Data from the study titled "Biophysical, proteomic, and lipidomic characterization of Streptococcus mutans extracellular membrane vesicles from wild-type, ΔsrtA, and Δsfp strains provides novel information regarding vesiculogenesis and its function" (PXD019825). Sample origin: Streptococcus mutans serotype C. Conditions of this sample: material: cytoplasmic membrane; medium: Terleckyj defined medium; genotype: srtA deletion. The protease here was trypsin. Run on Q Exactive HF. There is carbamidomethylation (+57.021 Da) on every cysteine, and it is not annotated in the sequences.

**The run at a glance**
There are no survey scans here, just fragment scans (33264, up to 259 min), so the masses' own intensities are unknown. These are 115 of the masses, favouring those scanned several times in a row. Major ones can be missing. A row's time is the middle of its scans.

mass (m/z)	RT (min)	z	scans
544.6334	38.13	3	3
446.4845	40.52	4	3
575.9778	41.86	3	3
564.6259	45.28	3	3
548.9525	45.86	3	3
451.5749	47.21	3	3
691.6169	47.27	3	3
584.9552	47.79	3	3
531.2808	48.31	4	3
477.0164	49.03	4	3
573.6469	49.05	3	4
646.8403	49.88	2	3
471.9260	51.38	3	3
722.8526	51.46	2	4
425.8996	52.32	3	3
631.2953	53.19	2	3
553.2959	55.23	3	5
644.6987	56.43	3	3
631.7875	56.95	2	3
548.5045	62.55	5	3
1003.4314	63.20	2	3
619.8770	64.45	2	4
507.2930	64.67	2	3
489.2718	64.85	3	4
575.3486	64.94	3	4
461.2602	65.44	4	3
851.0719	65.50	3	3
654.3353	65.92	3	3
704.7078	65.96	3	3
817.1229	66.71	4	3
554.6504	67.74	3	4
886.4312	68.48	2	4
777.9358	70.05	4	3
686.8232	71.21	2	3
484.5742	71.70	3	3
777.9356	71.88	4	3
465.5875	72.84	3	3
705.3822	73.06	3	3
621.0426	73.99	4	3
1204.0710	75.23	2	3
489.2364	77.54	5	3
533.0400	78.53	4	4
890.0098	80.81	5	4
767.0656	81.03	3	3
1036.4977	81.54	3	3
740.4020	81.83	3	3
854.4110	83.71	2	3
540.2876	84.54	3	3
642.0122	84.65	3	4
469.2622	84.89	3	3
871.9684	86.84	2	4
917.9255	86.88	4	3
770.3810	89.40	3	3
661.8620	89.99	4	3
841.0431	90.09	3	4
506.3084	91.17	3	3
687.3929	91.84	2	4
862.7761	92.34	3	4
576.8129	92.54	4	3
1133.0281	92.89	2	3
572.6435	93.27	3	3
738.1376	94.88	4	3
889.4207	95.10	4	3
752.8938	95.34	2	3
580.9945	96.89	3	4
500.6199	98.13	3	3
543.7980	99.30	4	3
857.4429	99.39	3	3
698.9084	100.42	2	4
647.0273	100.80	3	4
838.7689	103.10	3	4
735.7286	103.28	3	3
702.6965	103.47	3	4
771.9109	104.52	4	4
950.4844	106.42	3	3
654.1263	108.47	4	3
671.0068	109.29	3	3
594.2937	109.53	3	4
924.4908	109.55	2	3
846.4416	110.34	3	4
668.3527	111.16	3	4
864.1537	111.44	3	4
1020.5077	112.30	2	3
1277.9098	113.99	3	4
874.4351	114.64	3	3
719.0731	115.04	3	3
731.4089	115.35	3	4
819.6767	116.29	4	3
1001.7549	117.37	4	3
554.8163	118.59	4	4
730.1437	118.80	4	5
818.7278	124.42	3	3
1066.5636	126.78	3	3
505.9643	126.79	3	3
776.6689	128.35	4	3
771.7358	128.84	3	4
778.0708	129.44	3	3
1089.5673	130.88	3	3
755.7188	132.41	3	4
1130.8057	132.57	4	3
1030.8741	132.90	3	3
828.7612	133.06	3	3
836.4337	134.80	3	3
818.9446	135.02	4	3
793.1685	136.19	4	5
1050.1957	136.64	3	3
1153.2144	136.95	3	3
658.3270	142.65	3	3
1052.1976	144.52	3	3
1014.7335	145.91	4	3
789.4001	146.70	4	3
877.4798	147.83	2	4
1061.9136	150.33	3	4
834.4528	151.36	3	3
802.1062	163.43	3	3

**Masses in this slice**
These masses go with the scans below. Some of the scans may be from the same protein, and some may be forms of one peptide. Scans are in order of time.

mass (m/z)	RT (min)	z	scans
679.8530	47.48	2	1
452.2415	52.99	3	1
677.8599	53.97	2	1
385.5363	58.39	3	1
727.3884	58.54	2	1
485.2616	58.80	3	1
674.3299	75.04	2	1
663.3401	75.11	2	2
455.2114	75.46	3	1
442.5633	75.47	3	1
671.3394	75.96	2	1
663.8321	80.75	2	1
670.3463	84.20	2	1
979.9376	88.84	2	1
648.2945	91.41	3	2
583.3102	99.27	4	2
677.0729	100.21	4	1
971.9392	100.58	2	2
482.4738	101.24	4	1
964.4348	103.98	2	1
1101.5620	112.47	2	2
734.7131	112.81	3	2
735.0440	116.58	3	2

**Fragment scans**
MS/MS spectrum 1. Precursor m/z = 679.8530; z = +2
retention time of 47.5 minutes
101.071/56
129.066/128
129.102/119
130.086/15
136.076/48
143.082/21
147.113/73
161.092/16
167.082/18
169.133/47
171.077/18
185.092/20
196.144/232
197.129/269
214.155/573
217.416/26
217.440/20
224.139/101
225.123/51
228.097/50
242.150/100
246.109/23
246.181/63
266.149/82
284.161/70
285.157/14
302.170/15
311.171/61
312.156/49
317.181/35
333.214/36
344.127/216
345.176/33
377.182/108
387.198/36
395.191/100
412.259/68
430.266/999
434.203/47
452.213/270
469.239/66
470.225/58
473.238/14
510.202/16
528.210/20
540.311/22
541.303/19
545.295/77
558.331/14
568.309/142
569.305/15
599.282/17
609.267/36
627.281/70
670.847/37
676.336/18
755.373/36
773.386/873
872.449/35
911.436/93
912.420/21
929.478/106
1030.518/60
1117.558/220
Possible sequences:
  QISTGVPMDPSVK - 0.99
Matched peaks: 101.071 a1, 129.102 y1-H2O, 130.086 y1-NH3, 147.113 y1, 167.082 int(PS-H2O), 169.133 int(VP-CO), 185.092 int(PS), 197.129 int(VP), 214.155 a2, 224.139 b2-H2O, 225.123 b2-NH3, 228.097 int(STG-H2O), 242.150 b2, 246.109 int(STG), 246.181 y2, 266.149 int(PSV-H2O), 284.161 int(PSV), 302.170 int(IST), 311.171 b3-H2O, 312.156 b3-NH3, 333.214 y3, 344.127 int(PMD), 345.176 int(STGV), 387.198 y7++, 412.259 y4-H2O, 430.266 y4, 469.239 b5-H2O, 470.225 b5-NH3, 528.210 int(PMDPS), 545.295 y5, 568.309 b6-H2O, 627.281 int(PMDPSV), 670.847 parent-H2O++, 676.336 y6, 755.373 y7-H2O, 773.386 y7, 872.449 y8, 911.436 b9-H2O, 912.420 b9-NH3, 929.478 y9, 1030.518 y10, 1117.558 y11

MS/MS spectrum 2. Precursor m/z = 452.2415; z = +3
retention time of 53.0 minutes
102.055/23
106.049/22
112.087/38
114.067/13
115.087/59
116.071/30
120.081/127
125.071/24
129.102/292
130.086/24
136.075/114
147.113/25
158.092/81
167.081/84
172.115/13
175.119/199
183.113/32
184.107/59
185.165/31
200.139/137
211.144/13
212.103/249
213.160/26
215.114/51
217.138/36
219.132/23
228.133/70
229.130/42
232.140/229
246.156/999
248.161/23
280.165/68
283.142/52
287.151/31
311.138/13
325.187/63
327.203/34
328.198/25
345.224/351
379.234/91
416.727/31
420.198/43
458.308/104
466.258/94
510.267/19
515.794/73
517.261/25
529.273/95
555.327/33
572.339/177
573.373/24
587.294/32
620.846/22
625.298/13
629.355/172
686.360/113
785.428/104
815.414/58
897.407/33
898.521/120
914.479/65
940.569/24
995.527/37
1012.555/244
Possible sequences:
  AKYFN(deam)GTNILGR - 0.98
Matched peaks: 112.087 immonium R-NH3, 120.081 immonium F, 136.075 immonium Y, 158.092 y1-NH3, 175.119 y1, 183.113 b2-NH3, 200.139 b2, 215.114 y2-NH3, 232.140 y2, 328.198 y3-NH3, 345.224 y3, 458.308 y4, 510.267 b4, 555.327 y5-NH3, 625.298 b5, 897.407 b8

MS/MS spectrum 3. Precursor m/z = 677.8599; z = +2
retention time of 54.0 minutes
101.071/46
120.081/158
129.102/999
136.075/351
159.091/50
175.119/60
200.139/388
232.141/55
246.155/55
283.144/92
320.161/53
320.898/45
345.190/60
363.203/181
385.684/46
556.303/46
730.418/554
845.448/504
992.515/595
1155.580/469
The same neutral mass as scan 2, at another charge. The peaks in common include that scan's b2, y1 and y2.
Possible sequences:
  AKYFN(deam)GTNILGR - 0.98
Matched peaks: 120.081 immonium F, 136.075 immonium Y, 175.119 y1, 200.139 b2, 232.141 y2, 345.190 b3-H2O, 363.203 b3, 730.418 y7, 845.448 y8, 992.515 y9, 1155.580 y10

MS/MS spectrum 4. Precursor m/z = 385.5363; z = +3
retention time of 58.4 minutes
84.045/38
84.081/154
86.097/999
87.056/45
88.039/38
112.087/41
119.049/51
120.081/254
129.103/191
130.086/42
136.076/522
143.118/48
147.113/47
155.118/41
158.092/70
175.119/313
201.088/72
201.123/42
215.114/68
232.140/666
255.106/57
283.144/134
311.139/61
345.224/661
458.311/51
Compared with scan 2, the neutral mass is about 200.12 Da lighter. The peaks in common include that scan's y1, y2, y3 and y4.
Possible sequences:
  YFNGTNILGR - 0.99
Matched peaks: 86.097 immonium L/I, 87.056 immonium N, 112.087 immonium R-NH3, 120.081 immonium F, 136.076 immonium Y, 158.092 y1-NH3, 175.119 y1, 215.114 y2-NH3, 232.140 y2, 283.144 a2, 311.139 b2, 345.224 y3, 458.311 y4

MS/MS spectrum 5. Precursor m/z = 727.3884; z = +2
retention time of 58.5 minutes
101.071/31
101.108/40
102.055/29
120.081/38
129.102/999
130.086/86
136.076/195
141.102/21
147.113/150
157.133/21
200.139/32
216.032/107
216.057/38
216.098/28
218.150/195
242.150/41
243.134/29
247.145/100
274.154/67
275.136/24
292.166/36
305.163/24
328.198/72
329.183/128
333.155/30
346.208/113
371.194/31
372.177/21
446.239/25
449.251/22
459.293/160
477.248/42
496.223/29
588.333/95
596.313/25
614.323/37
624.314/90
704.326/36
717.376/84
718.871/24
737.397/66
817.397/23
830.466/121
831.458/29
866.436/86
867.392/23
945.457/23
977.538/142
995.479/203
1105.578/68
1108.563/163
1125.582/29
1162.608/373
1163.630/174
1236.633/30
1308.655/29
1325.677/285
Possible sequences:
  KYGGAFLEELQAK - 0.99
Matched peaks: 101.071 immonium Q, 101.108 a1, 102.055 immonium E, 120.081 immonium F, 129.102 y1-H2O, 130.086 y1-NH3, 136.076 immonium Y, 147.113 y1, 200.139 y2-H2O, 218.150 y2, 242.150 int(LQ), 243.134 int(LE), 274.154 b2-H2O, 275.136 b2-NH3, 292.166 b2, 328.198 y3-H2O, 329.183 y3-NH3, 333.155 int(GGAF), 346.208 y3, 371.194 int(ELQ), 372.177 int(LEE), 449.251 a5, 459.293 y4, 477.248 b5, 588.333 y5, 624.314 b6, 717.376 y6, 718.871 parent-NH3++, 737.397 b7, 830.466 y7, 866.436 b8, 977.538 y8, 995.479 b9, 1105.578 y10, 1108.563 b10, 1162.608 y11, 1236.633 b11, 1308.655 y12-NH3, 1325.677 y12

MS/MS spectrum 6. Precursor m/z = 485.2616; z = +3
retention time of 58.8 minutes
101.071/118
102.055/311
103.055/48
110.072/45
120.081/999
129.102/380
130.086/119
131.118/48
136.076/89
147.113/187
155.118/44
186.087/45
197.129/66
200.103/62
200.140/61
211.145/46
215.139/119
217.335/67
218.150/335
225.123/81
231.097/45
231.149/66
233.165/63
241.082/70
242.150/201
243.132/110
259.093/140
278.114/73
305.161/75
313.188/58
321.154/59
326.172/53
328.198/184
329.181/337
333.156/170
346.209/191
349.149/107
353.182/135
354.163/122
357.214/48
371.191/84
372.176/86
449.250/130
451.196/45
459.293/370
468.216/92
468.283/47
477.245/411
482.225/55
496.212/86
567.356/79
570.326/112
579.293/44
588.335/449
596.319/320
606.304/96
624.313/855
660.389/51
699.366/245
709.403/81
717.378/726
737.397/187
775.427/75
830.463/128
Same neutral mass as scan 5, at another charge and at about the same time. Shared peaks include scan 5's b7, y1, y2, y3, y4, y5, y6 and y7.
Possible sequences:
  KYGGAFLEELQAK - 0.99
Matched peaks: 101.071 immonium Q, 102.055 immonium E, 120.081 immonium F, 129.102 y1-H2O, 130.086 y1-NH3, 136.076 immonium Y, 147.113 y1, 186.087 int(GGA), 200.103 int(QA), 200.140 y2-H2O, 215.139 int(LE-CO), 218.150 y2, 225.123 int(LE-H2O), 231.097 int(EE-CO), 241.082 int(EE-H2O), 242.150 int(LQ), 243.132 int(LE), 259.093 int(EE), 278.114 int(YGG), 313.188 int(LQA), 328.198 y3-H2O, 329.181 y3-NH3, 333.156 int(GGAF), 346.209 y3, 349.149 int(YGGA), 353.182 int(ELQ-H2O), 354.163 int(LEE-H2O), 371.191 int(ELQ), 372.176 int(LEE), 449.250 a5, 459.293 y4, 477.245 b5, 570.326 y5-H2O, 588.335 y5, 596.319 a6, 606.304 b6-H2O, 624.313 b6, 699.366 y6-H2O, 709.403 a7, 717.378 y6, 737.397 b7, 830.463 y7

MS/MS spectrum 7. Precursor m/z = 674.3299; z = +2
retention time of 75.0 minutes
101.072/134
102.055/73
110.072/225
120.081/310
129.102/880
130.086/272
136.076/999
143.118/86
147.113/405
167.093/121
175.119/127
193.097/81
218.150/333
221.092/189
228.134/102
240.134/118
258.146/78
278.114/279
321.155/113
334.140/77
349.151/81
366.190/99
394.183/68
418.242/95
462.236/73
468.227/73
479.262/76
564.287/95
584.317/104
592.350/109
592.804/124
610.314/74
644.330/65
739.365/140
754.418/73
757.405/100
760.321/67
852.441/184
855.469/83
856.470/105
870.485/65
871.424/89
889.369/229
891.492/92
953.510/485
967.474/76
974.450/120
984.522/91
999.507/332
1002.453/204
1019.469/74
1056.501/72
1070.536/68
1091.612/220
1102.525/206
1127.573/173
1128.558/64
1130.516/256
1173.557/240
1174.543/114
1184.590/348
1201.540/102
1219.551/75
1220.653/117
Compared with scan 5, the neutral mass is about 106.12 Da lighter. Shared peaks include that scan's y1 and y2. Moved by the same mass: scan 5's b9 to 889.369 (b8 here), b10 to 1002.453 (b9 here), b11 to 1130.516 (b10 here).
Possible sequences:
  YGGAFLEELQAK + a sodium ion in place of a proton (+21.982 Da) (site open) - 0.90
Matched peaks: 101.072 immonium Q, 102.055 immonium E, 120.081 immonium F, 129.102 y1-H2O, 130.086 y1-NH3, 136.076 immonium Y, 147.113 y1, 193.097 a2, 218.150 y2, 221.092 b2, 278.114 b3, 321.155 a4, 349.151 b4, 564.287 y10++, 592.804 y11++, 610.314 y5, 739.365 y6, 852.441 y7, 889.369 b8, 999.507 y8, 1002.453 b9, 1070.536 y9, 1127.573 y10, 1130.516 b10, 1173.557 a11, 1184.590 y11, 1201.540 b11

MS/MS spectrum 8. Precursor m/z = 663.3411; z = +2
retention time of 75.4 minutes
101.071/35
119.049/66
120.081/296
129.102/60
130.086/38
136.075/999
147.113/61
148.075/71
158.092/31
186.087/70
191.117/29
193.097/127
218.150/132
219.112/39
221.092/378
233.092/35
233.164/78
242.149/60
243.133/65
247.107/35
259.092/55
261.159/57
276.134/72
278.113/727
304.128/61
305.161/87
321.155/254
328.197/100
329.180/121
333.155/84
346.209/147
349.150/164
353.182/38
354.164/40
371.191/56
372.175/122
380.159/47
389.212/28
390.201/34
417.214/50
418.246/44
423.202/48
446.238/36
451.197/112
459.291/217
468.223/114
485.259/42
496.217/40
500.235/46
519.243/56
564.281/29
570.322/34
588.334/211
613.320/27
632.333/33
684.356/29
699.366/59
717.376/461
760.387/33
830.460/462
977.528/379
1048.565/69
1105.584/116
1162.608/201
Relative to scan 7, this peptide measures about 21.98 Da lighter. The peaks in common include scan 7's b2, b3, b4, y1 and y2. Shifted by that mass: scan 7's y5 to 588.334, y6 to 717.376, y7 to 830.460, y8 to 977.528, y9 to 1048.565.
Possible sequences:
  YGGAFLEELQAK - 0.99
Matched peaks: 101.071 immonium Q, 120.081 immonium F, 129.102 y1-H2O, 130.086 y1-NH3, 136.075 immonium Y, 147.113 y1, 186.087 int(GGA), 191.117 int(AF-CO), 193.097 a2, 218.150 y2, 219.112 int(AF), 221.092 b2, 233.164 int(FL-CO), 242.149 int(LQ), 243.133 int(LE), 259.092 int(EE), 261.159 int(FL), 276.134 int(GAF), 278.113 b3, 321.155 a4, 328.197 y3-H2O, 329.180 y3-NH3, 333.155 int(GGAF), 346.209 y3, 349.150 b4, 353.182 int(ELQ-H2O), 354.164 int(LEE-H2O), 371.191 int(ELQ), 372.175 int(LEE), 390.201 int(FLE), 459.291 y4, 468.223 a5, 485.259 int(LEEL), 496.217 b5, 500.235 int(EELQ), 519.243 int(FLEE), 570.322 y5-H2O, 588.334 y5, 699.366 y6-H2O, 717.376 y6, 830.460 y7, 977.528 y8, 1048.565 y9, 1105.584 y10, 1162.608 y11

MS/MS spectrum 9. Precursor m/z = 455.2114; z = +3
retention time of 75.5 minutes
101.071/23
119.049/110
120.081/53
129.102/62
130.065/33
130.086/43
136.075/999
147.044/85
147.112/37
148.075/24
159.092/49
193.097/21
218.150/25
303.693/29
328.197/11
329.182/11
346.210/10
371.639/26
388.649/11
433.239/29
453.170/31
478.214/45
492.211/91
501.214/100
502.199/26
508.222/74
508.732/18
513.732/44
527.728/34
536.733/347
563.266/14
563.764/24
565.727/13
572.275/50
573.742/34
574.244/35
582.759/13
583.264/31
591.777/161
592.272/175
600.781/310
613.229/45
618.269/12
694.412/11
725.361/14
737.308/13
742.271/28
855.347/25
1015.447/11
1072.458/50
Possible sequences:
  YGGAFLEELQAK with a calcium ion in place of two protons (+37.947 Da) (unlocalised) - 0.40
  none of these - 0.60
Matched peaks: 101.071 immonium Q, 120.081 immonium F, 129.102 y1-H2O, 130.086 y1-NH3, 136.075 immonium Y, 147.112 y1, 193.097 a2, 218.150 y2, 328.197 y3-H2O, 329.182 y3-NH3, 346.210 y3, 478.214 b5-H2O, 563.266 y10-H2O++, 563.764 y10-NH3++, 572.275 y10++, 591.777 y11-H2O++, 592.272 y11-NH3++, 600.781 y11++, 737.308 y6-H2O

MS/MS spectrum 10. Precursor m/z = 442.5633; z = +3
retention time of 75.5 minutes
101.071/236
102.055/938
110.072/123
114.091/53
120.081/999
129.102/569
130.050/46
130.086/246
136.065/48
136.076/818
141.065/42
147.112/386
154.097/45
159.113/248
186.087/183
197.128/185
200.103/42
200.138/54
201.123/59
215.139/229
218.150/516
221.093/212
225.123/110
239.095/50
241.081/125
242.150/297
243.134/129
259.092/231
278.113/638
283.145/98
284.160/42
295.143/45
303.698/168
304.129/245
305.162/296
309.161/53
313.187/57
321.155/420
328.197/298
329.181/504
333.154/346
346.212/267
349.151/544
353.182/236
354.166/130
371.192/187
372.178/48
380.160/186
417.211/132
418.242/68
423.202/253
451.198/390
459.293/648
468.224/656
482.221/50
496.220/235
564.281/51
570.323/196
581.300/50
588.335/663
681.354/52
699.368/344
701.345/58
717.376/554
The same neutral mass as scan 8, at another charge and at about the same time. Shared peaks include that scan's b4, b5, y1, y2, y3, y4, y5 and y6.
Possible sequences:
  YGGAFLEELQAK - 0.99
Matched peaks: 101.071 immonium Q, 102.055 immonium E, 120.081 immonium F, 129.102 y1-H2O, 130.086 y1-NH3, 136.076 immonium Y, 147.112 y1, 186.087 int(GGA), 200.103 int(QA), 200.138 y2-H2O, 201.123 y2-NH3, 215.139 int(LE-CO), 218.150 y2, 221.093 b2, 225.123 int(LE-H2O), 241.081 int(EE-H2O), 242.150 int(LQ), 243.134 int(LE), 259.092 int(EE), 278.113 b3, 313.187 int(LQA), 321.155 a4, 328.197 y3-H2O, 329.181 y3-NH3, 333.154 int(GGAF), 346.212 y3, 349.151 b4, 353.182 int(ELQ-H2O), 354.166 int(LEE-H2O), 371.192 int(ELQ), 372.178 int(LEE), 459.293 y4, 468.224 a5, 496.220 b5, 570.323 y5-H2O, 588.335 y5, 699.368 y6-H2O, 717.376 y6

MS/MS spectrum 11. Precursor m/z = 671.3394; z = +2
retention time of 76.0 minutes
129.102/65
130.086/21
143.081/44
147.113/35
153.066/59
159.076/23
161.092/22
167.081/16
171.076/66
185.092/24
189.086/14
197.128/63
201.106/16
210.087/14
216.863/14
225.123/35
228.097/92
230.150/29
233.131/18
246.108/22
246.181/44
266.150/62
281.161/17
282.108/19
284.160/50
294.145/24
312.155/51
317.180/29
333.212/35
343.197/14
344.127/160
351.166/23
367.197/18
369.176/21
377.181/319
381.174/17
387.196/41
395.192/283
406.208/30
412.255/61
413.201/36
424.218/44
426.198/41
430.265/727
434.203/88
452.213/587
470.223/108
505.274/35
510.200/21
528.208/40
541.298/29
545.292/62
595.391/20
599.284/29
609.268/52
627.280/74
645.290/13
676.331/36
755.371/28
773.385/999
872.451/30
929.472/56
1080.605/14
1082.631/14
Relative to scan 1, the neutral mass is about 17.03 Da lighter. Shared peaks include scan 1's y3, y4, y5, y6, y7, y7++, y8 and y9. Moved by the same mass: scan 1's b2 to 225.123.
Possible sequences:
  (pyro)-QISTGVPMDPSVK - 0.99
Matched peaks: 129.102 y1-H2O, 130.086 y1-NH3, 147.113 y1, 159.076 int(TG), 161.092 int(ST-CO), 167.081 int(PS-H2O), 171.076 int(ST-H2O), 185.092 int(PS), 189.086 int(ST), 197.128 a2, 225.123 b2, 228.097 int(STG-H2O), 246.108 int(STG), 246.181 y2, 284.160 a3, 294.145 b3-H2O, 312.155 b3, 333.212 y3, 344.127 int(PMD), 387.196 y7++, 395.192 b4-H2O, 412.255 y4-H2O, 413.201 b4, 430.265 y4, 452.213 b5-H2O, 470.223 b5, 528.208 int(PMDPS), 545.292 y5, 627.280 int(PMDPSV), 676.331 y6, 755.371 y7-H2O, 773.385 y7, 872.451 y8, 929.472 y9

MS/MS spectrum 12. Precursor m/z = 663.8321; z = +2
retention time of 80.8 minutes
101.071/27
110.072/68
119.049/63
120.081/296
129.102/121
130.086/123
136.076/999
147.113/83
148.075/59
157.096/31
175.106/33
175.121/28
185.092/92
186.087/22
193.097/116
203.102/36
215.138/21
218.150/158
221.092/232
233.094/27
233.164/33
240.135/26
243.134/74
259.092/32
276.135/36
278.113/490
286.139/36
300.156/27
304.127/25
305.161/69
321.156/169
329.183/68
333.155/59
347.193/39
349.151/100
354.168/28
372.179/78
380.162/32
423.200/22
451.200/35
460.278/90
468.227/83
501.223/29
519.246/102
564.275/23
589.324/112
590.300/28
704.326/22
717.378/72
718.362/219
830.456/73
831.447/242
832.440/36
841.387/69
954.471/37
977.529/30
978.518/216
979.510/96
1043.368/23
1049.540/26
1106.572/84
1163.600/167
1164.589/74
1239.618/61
Against scan 10, this peptide measures about 0.98 Da heavier. Shared peaks include scan 10's b2, b3, b4, y1 and y2. Moved by the same mass: that scan's y3 to 347.193, y4 to 460.278, y5 to 589.324, y6 to 718.362.
Possible sequences:
  YGGAFLEELQ(deam)AK - 0.99
Matched peaks: 120.081 immonium F, 129.102 y1-H2O, 130.086 y1-NH3, 136.076 immonium Y, 147.113 y1, 186.087 int(GGA), 193.097 a2, 215.138 int(LE-CO), 218.150 y2, 221.092 b2, 243.134 int(LE), 259.092 int(EE), 276.135 int(GAF), 278.113 b3, 321.156 a4, 329.183 y3-H2O, 333.155 int(GGAF), 347.193 y3, 349.151 b4, 354.168 int(LEE-H2O), 372.179 int(LEE), 460.278 y4, 501.223 int(EELQ(deam)), 519.246 int(FLEE), 589.324 y5, 718.362 y6, 831.447 y7, 978.518 y8, 1106.572 y10, 1163.600 y11

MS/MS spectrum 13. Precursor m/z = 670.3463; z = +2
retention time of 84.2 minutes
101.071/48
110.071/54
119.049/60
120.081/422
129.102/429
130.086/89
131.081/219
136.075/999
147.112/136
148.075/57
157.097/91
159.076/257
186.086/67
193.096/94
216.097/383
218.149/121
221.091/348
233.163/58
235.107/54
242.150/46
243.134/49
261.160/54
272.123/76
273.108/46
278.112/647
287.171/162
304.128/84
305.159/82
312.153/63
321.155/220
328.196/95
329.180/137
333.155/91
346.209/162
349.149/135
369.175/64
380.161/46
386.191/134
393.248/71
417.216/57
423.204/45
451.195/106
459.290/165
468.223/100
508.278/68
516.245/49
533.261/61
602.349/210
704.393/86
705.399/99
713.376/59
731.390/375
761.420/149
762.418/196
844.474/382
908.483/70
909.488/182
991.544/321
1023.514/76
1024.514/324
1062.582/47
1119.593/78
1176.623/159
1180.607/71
Against scan 10, this peptide measures about 14.01 Da heavier. Recurring here: scan 10's b2, b3, b4, y1, y2, y3 and y4. Shifted by that mass: scan 10's y5 to 602.349, y6 to 731.390.
Possible sequences:
  YGGAFLEE(me)LQAK - 0.85
  none of these - 0.15
Matched peaks: 101.071 immonium Q, 120.081 immonium F, 129.102 y1-H2O, 130.086 y1-NH3, 136.075 immonium Y, 147.112 y1, 186.086 int(GGA), 193.096 a2, 218.149 y2, 221.091 b2, 233.163 int(FL-CO), 242.150 int(LQ), 243.134 int(LE), 261.160 int(FL), 273.108 int(EE(me)), 278.112 b3, 321.155 a4, 328.196 y3-H2O, 329.180 y3-NH3, 333.155 int(GGAF), 346.209 y3, 349.149 b4, 386.191 int(LEE(me)), 459.290 y4, 533.261 int(FLEE(me)), 602.349 y5, 713.376 y6-H2O, 731.390 y6, 844.474 y7, 991.544 y8, 1062.582 y9, 1119.593 y10, 1176.623 y11

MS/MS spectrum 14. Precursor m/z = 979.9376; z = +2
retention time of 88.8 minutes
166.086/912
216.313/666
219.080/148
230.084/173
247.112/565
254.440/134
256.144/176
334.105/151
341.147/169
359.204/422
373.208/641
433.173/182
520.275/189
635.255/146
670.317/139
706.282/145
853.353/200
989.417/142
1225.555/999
Possible sequences:
  VM(ox)ADW(ox)VPDQMYAFPEK - 0.70
  VM(ox)ADWVPDQM(ox)YAFPEK - 0.20
Matched peaks (best match): 219.080 int(M(ox)A), 247.112 b2, 334.105 int(M(ox)AD), 341.147 int(PDQ), 373.208 y3, 433.173 b4, 520.275 y4, 635.255 b5, 670.317 b6-CH4SO, 706.282 int(PDQMYA), 1225.555 y10

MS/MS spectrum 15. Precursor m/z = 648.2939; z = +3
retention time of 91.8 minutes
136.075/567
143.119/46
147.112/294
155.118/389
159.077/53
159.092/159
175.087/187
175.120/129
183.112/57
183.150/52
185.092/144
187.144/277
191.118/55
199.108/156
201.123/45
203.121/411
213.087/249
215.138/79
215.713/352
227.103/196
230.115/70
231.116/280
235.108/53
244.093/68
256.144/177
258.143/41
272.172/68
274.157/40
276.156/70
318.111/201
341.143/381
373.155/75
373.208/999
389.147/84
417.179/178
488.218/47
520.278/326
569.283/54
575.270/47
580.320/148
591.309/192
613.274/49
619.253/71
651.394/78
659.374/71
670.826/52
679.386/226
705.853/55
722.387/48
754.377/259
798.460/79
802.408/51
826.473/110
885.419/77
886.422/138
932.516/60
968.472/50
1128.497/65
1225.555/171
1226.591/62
Possible sequences:
  VMADW(ox)VPDQMYAFPEK - 0.55
  VM(ox)ADWVPDQMYAFPEK - 0.40
Matched peaks (best match): 136.075 immonium Y, 147.112 y1, 159.092 immonium W, 185.092 int(PD-CO), 199.108 int(PE-CO), 203.121 a2, 213.087 int(PD), 227.103 int(PE), 231.116 b2, 235.108 int(YA), 244.093 int(DQ), 258.143 y2-H2O, 274.157 a3, 276.156 y2, 318.111 int(MAD), 341.143 int(PDQ), 373.208 y3, 389.147 int(ADW(ox)), 417.179 b4, 520.278 y4, 591.309 y5, 613.274 y10++, 619.253 b5, 754.377 y6, 885.419 y7, 1128.497 y9, 1225.555 y10

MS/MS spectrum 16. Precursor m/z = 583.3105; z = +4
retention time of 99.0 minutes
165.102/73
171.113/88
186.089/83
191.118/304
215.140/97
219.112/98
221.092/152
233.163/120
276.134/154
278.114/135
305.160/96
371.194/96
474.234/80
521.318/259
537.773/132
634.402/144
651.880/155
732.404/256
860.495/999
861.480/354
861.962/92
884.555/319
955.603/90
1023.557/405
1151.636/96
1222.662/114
Possible sequences:
  YGGAFLEELQAKYPELFARK - 0.90
Matched peaks: 191.118 int(AF-CO), 219.112 int(AF), 221.092 b2, 276.134 int(GAF), 278.114 b3, 371.194 int(ELQ), 521.318 y4, 634.402 y5, 860.495 y7, 1023.557 y8

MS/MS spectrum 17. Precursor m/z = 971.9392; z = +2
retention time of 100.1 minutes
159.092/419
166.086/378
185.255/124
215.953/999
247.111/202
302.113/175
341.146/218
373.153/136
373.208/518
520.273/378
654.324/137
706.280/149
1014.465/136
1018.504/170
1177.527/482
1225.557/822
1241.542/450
Possible sequences:
  VM(ox)ADWVPDQMYAFPEK - 0.85
  none of these - 0.15
Matched peaks: 159.092 immonium W, 247.111 b2, 341.146 int(PDQ), 373.153 int(ADW), 373.208 y3, 520.273 y4, 654.324 b6-CH4SO, 1225.557 y10

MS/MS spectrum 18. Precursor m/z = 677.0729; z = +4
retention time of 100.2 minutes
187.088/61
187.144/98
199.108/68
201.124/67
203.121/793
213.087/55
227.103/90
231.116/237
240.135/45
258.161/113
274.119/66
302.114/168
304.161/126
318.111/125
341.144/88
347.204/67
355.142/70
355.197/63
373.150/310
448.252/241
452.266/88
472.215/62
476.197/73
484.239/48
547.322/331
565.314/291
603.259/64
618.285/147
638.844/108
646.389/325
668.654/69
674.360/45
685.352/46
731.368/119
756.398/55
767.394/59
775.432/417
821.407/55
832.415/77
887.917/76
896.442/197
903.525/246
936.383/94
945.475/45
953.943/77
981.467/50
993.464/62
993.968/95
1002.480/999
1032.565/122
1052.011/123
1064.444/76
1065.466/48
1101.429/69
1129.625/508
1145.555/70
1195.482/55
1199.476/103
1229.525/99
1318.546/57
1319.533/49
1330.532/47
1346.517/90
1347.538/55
Possible sequences:
  VMADWVPDQMYAFPEKEVVTATR with a sodium ion in place of a proton (+21.982 Da) (unlocalised) - 0.90
Matched peaks: 199.108 int(PE-CO), 201.124 int(VT), 203.121 a2, 227.103 int(PE), 231.116 b2, 274.119 int(DW-CO), 302.114 int(DW), 318.111 int(MAD), 347.204 y3, 355.197 int(PEK), 373.150 int(ADW), 448.252 y4, 452.266 y8++, 472.215 int(ADWV), 484.239 int(PEKE), 547.322 y5, 565.314 y10++, 603.259 b5, 638.844 y11++, 646.389 y6, 668.654 y17+++, 674.360 y12++, 775.432 y7, 821.407 y14++, 903.525 y8, 936.383 b8, 953.943 y16++, 993.464 y17-H2O++, 993.968 y17-NH3++, 1002.480 y17++, 1032.565 y9, 1052.011 y18++, 1064.444 b9, 1129.625 y10, 1195.482 b10

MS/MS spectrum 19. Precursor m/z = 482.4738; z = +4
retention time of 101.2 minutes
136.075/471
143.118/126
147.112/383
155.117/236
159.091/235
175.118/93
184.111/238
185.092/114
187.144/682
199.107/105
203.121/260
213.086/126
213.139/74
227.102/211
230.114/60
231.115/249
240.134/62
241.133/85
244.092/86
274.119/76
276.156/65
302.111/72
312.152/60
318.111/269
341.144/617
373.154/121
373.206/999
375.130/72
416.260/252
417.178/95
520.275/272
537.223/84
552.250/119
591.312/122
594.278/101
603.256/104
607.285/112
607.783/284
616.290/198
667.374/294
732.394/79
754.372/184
Compared with scan 17, this peptide measures about 16.00 Da lighter. Recurring here: scan 17's y3 and y4. Shifted by that mass: scan 17's b2 to 231.115.
Possible sequences:
  VMADWVPDQMYAFPEK - 0.99
Matched peaks: 136.075 immonium Y, 147.112 y1, 159.091 immonium W, 185.092 int(PD-CO), 199.107 int(PE-CO), 203.121 a2, 213.086 int(PD), 227.102 int(PE), 231.115 b2, 244.092 int(DQ), 274.119 int(DW-CO), 276.156 y2, 302.111 int(DW), 312.152 int(VPD), 318.111 int(MAD), 341.144 int(PDQ), 373.206 y3, 375.130 int(DQM), 417.178 b4, 520.275 y4, 591.312 y5, 603.256 b5, 754.372 y6

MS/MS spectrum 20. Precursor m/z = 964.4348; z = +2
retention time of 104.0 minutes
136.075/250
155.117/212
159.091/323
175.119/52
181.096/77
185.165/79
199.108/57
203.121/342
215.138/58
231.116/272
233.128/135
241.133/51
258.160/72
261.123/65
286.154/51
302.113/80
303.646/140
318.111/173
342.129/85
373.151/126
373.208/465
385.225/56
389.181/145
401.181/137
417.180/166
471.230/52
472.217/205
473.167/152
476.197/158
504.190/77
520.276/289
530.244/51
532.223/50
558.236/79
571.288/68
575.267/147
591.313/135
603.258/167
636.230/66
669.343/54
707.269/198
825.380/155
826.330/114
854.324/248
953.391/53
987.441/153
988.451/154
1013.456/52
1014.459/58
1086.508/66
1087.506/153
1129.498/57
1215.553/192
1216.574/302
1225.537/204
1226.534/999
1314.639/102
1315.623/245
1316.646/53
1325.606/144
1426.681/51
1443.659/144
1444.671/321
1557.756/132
Compared with scan 19, the neutral mass is about 0.99 Da heavier. Shared peaks include that scan's b2, b4, b5, y3, y4 and y5.
Possible sequences:
  VMADWVPDQ(deam)MYAFPEK - 0.95
Matched peaks: 136.075 immonium Y, 159.091 immonium W, 203.121 a2, 231.116 b2, 318.111 int(MAD), 342.129 int(PDQ(deam)), 373.151 int(ADW), 373.208 y3, 401.181 int(DWV), 417.180 b4, 472.217 int(ADWV), 473.167 int(PDQ(deam)M), 504.190 int(MADW), 520.276 y4, 575.267 a5, 591.313 y5, 603.258 b5, 636.230 int(PDQ(deam)MY), 707.269 int(PDQ(deam)MYA), 1014.459 y8, 1226.534 y10, 1325.606 y11

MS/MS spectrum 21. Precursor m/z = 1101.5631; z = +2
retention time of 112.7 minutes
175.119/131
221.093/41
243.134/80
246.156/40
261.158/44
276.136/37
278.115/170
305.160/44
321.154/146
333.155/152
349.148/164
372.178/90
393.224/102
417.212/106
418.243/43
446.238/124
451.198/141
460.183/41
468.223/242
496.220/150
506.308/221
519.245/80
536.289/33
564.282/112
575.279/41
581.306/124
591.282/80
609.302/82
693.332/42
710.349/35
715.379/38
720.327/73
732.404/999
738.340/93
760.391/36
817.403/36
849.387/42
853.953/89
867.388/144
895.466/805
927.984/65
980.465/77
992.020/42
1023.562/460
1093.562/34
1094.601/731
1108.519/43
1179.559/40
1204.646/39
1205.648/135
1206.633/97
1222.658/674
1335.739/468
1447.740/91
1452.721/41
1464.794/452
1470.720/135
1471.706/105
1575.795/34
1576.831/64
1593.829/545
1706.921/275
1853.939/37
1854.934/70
Compared with scan 16, this peptide measures about 128.10 Da lighter. Shared peaks include scan 16's b2 and b3. Moved by the same mass: scan 16's y4 to 393.224 (y3 here), y5 to 506.308 (y4 here), y7 to 732.404 (y6 here), y8 to 895.466 (y7 here).
Possible sequences:
  YGGAFLEELQAKYPELFAR - 0.99
Matched peaks: 175.119 y1, 221.093 b2, 243.134 int(LE), 246.156 y2, 261.158 int(FL), 276.136 int(GAF), 278.115 b3, 321.154 a4, 333.155 int(GGAF), 349.148 b4, 372.178 int(LEE), 393.224 y3, 468.223 a5, 496.220 b5, 506.308 y4, 519.245 int(FLEE), 581.306 a6, 609.302 b6, 710.349 a7, 715.379 y6-NH3, 720.327 b7-H2O, 732.404 y6, 738.340 b7, 849.387 b8-H2O, 853.953 y14++, 867.388 b8, 895.466 y7, 980.465 b9, 1023.562 y8, 1094.601 y9, 1108.519 b10, 1179.559 b11, 1204.646 y10-H2O, 1222.658 y10, 1335.739 y11, 1447.740 y12-NH3, 1452.721 b13-H2O, 1464.794 y12, 1470.720 b13, 1593.829 y13, 1706.921 y14

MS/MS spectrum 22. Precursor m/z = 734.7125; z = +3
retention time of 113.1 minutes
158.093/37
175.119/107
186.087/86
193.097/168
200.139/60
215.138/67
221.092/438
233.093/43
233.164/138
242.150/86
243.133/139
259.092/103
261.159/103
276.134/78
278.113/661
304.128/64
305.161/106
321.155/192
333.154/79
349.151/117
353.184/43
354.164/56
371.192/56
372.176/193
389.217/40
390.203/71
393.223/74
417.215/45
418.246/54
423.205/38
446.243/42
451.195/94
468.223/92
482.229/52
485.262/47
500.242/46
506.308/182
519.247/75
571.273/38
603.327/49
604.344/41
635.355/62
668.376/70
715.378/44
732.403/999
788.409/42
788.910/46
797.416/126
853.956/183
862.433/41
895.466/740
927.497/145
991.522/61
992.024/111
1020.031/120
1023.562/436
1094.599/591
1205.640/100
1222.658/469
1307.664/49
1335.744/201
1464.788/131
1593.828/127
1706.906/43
The same neutral mass as scan 21, in a different charge state and at about the same time. Recurring here: scan 21's y8, y9, y10, y11, y12, y13, y14 and y14++.
Possible sequences:
  YGGAFLEELQAKYPELFAR - 0.99
Matched peaks: 158.093 y1-NH3, 175.119 y1, 186.087 int(GGA), 193.097 a2, 200.139 int(AK), 215.138 int(LE-CO), 221.092 b2, 233.164 int(FL-CO), 242.150 int(LQ), 243.133 int(LE), 259.092 int(EE), 261.159 int(FL), 276.134 int(GAF), 278.113 b3, 321.155 a4, 333.154 int(GGAF), 349.151 b4, 353.184 int(ELQ-H2O), 354.164 int(LEE-H2O), 371.192 int(ELQ), 372.176 int(LEE), 389.217 int(KYP), 390.203 int(FLE), 393.223 y3, 485.262 int(LEEL), 506.308 y4, 519.247 int(FLEE), 635.355 y5, 668.376 y11++, 715.378 y6-NH3, 732.403 y6, 788.409 y13-H2O++, 788.910 y13-NH3++, 797.416 y13++, 853.956 y14++, 895.466 y7, 927.497 y15++, 991.522 y17++, 992.024 y17++ iso1, 1020.031 y18++, 1023.562 y8, 1094.599 y9, 1205.640 y10-NH3, 1222.658 y10, 1307.664 b12, 1335.744 y11, 1464.788 y12, 1593.828 y13, 1706.906 y14

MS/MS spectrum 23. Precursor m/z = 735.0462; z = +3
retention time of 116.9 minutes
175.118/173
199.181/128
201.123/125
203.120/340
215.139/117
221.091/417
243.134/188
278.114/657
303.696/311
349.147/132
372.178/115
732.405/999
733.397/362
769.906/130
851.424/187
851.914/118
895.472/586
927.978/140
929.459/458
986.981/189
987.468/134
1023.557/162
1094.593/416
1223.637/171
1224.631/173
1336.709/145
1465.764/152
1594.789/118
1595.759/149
Compared with scan 22, this peptide measures about 1.00 Da heavier. Recurring here: scan 22's b2, b3, b4, y1, y6, y7, y8 and y9. Shifted by that mass, divided by the ion's charge: that scan's y10 to 1223.637, y12 to 1465.764, y15++ to 927.978.
Possible sequences:
  YGGAFLEELQ(deam)AKYPELFAR - 0.85
  none of these - 0.15
Matched peaks: 175.118 y1, 215.139 int(LE-CO), 221.091 b2, 243.134 int(LE), 278.114 b3, 349.147 b4, 732.405 y6, 733.397 y12++, 895.472 y7, 927.978 y15++, 1023.557 y8, 1094.593 y9, 1223.637 y10, 1224.631 y10 iso1, 1336.709 y11, 1465.764 y12, 1594.789 y13

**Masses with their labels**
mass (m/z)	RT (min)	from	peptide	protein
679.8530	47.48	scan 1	QISTGVPMDPSVK	gtfB (or a close relative)
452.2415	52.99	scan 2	AKYFN(deam)GTNILGR	gtfB (or a close relative)
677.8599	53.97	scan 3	AKYFN(deam)GTNILGR	gtfB (or a close relative)
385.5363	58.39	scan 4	YFNGTNILGR	gtfB (or a close relative)
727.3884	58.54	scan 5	KYGGAFLEELQAK	gtfB (or a close relative)
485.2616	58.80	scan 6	KYGGAFLEELQAK	gtfB (or a close relative)
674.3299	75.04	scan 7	YGGAFLEELQAK + a sodium ion in place of a proton (+21.982 Da) (site open)	gtfB (or a close relative)
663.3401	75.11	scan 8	YGGAFLEELQAK	gtfB (or a close relative)
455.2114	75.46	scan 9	YGGAFLEELQAK with a calcium ion in place of two protons (+37.947 Da); the site is not settled (only a guess)	gtfB (or a close relative), if the peptide is right
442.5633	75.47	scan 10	YGGAFLEELQAK	gtfB (or a close relative)
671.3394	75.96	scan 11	(pyro)-QISTGVPMDPSVK	gtfB (or a close relative)
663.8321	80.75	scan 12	YGGAFLEELQ(deam)AK	gtfB (or a close relative)
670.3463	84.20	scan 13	YGGAFLEE(me)LQAK	gtfB (or a close relative)
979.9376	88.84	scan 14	VM(ox)ADW(ox)VPDQMYAFPEK (site uncertain)	gtfB
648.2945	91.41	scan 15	VMADW(ox)VPDQMYAFPEK (site uncertain)	gtfB
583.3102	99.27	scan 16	YGGAFLEELQAKYPELFARK	gtfB (or a close relative)
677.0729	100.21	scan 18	VMADWVPDQMYAFPEKEVVTATR plus a sodium ion in place of a proton (+21.982 Da), site not determined	gtfB
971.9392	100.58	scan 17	VM(ox)ADWVPDQMYAFPEK	gtfB
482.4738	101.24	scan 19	VMADWVPDQMYAFPEK	gtfB
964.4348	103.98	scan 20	VMADWVPDQ(deam)MYAFPEK	gtfB
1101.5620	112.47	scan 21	YGGAFLEELQAKYPELFAR	gtfB (or a close relative)
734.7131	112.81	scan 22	YGGAFLEELQAKYPELFAR	gtfB (or a close relative)
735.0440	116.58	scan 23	YGGAFLEELQ(deam)AKYPELFAR	gtfB (or a close relative)

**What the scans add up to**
- Scans 1, 2, 3, 4, 5, 6, 7, 8, 10, 11, 12, 13, 14, 15, 16, 17, 18, 19, 20, 21, 22 and 23: 9 peptides of Glucosyltransferase-I (gtfB, P08987). These scans cover residues 926-948, 980-1013 and 1019-1030 of its 1476 residues. 7 of the peptides could also come from a close relative. Scan 9 may belong here too.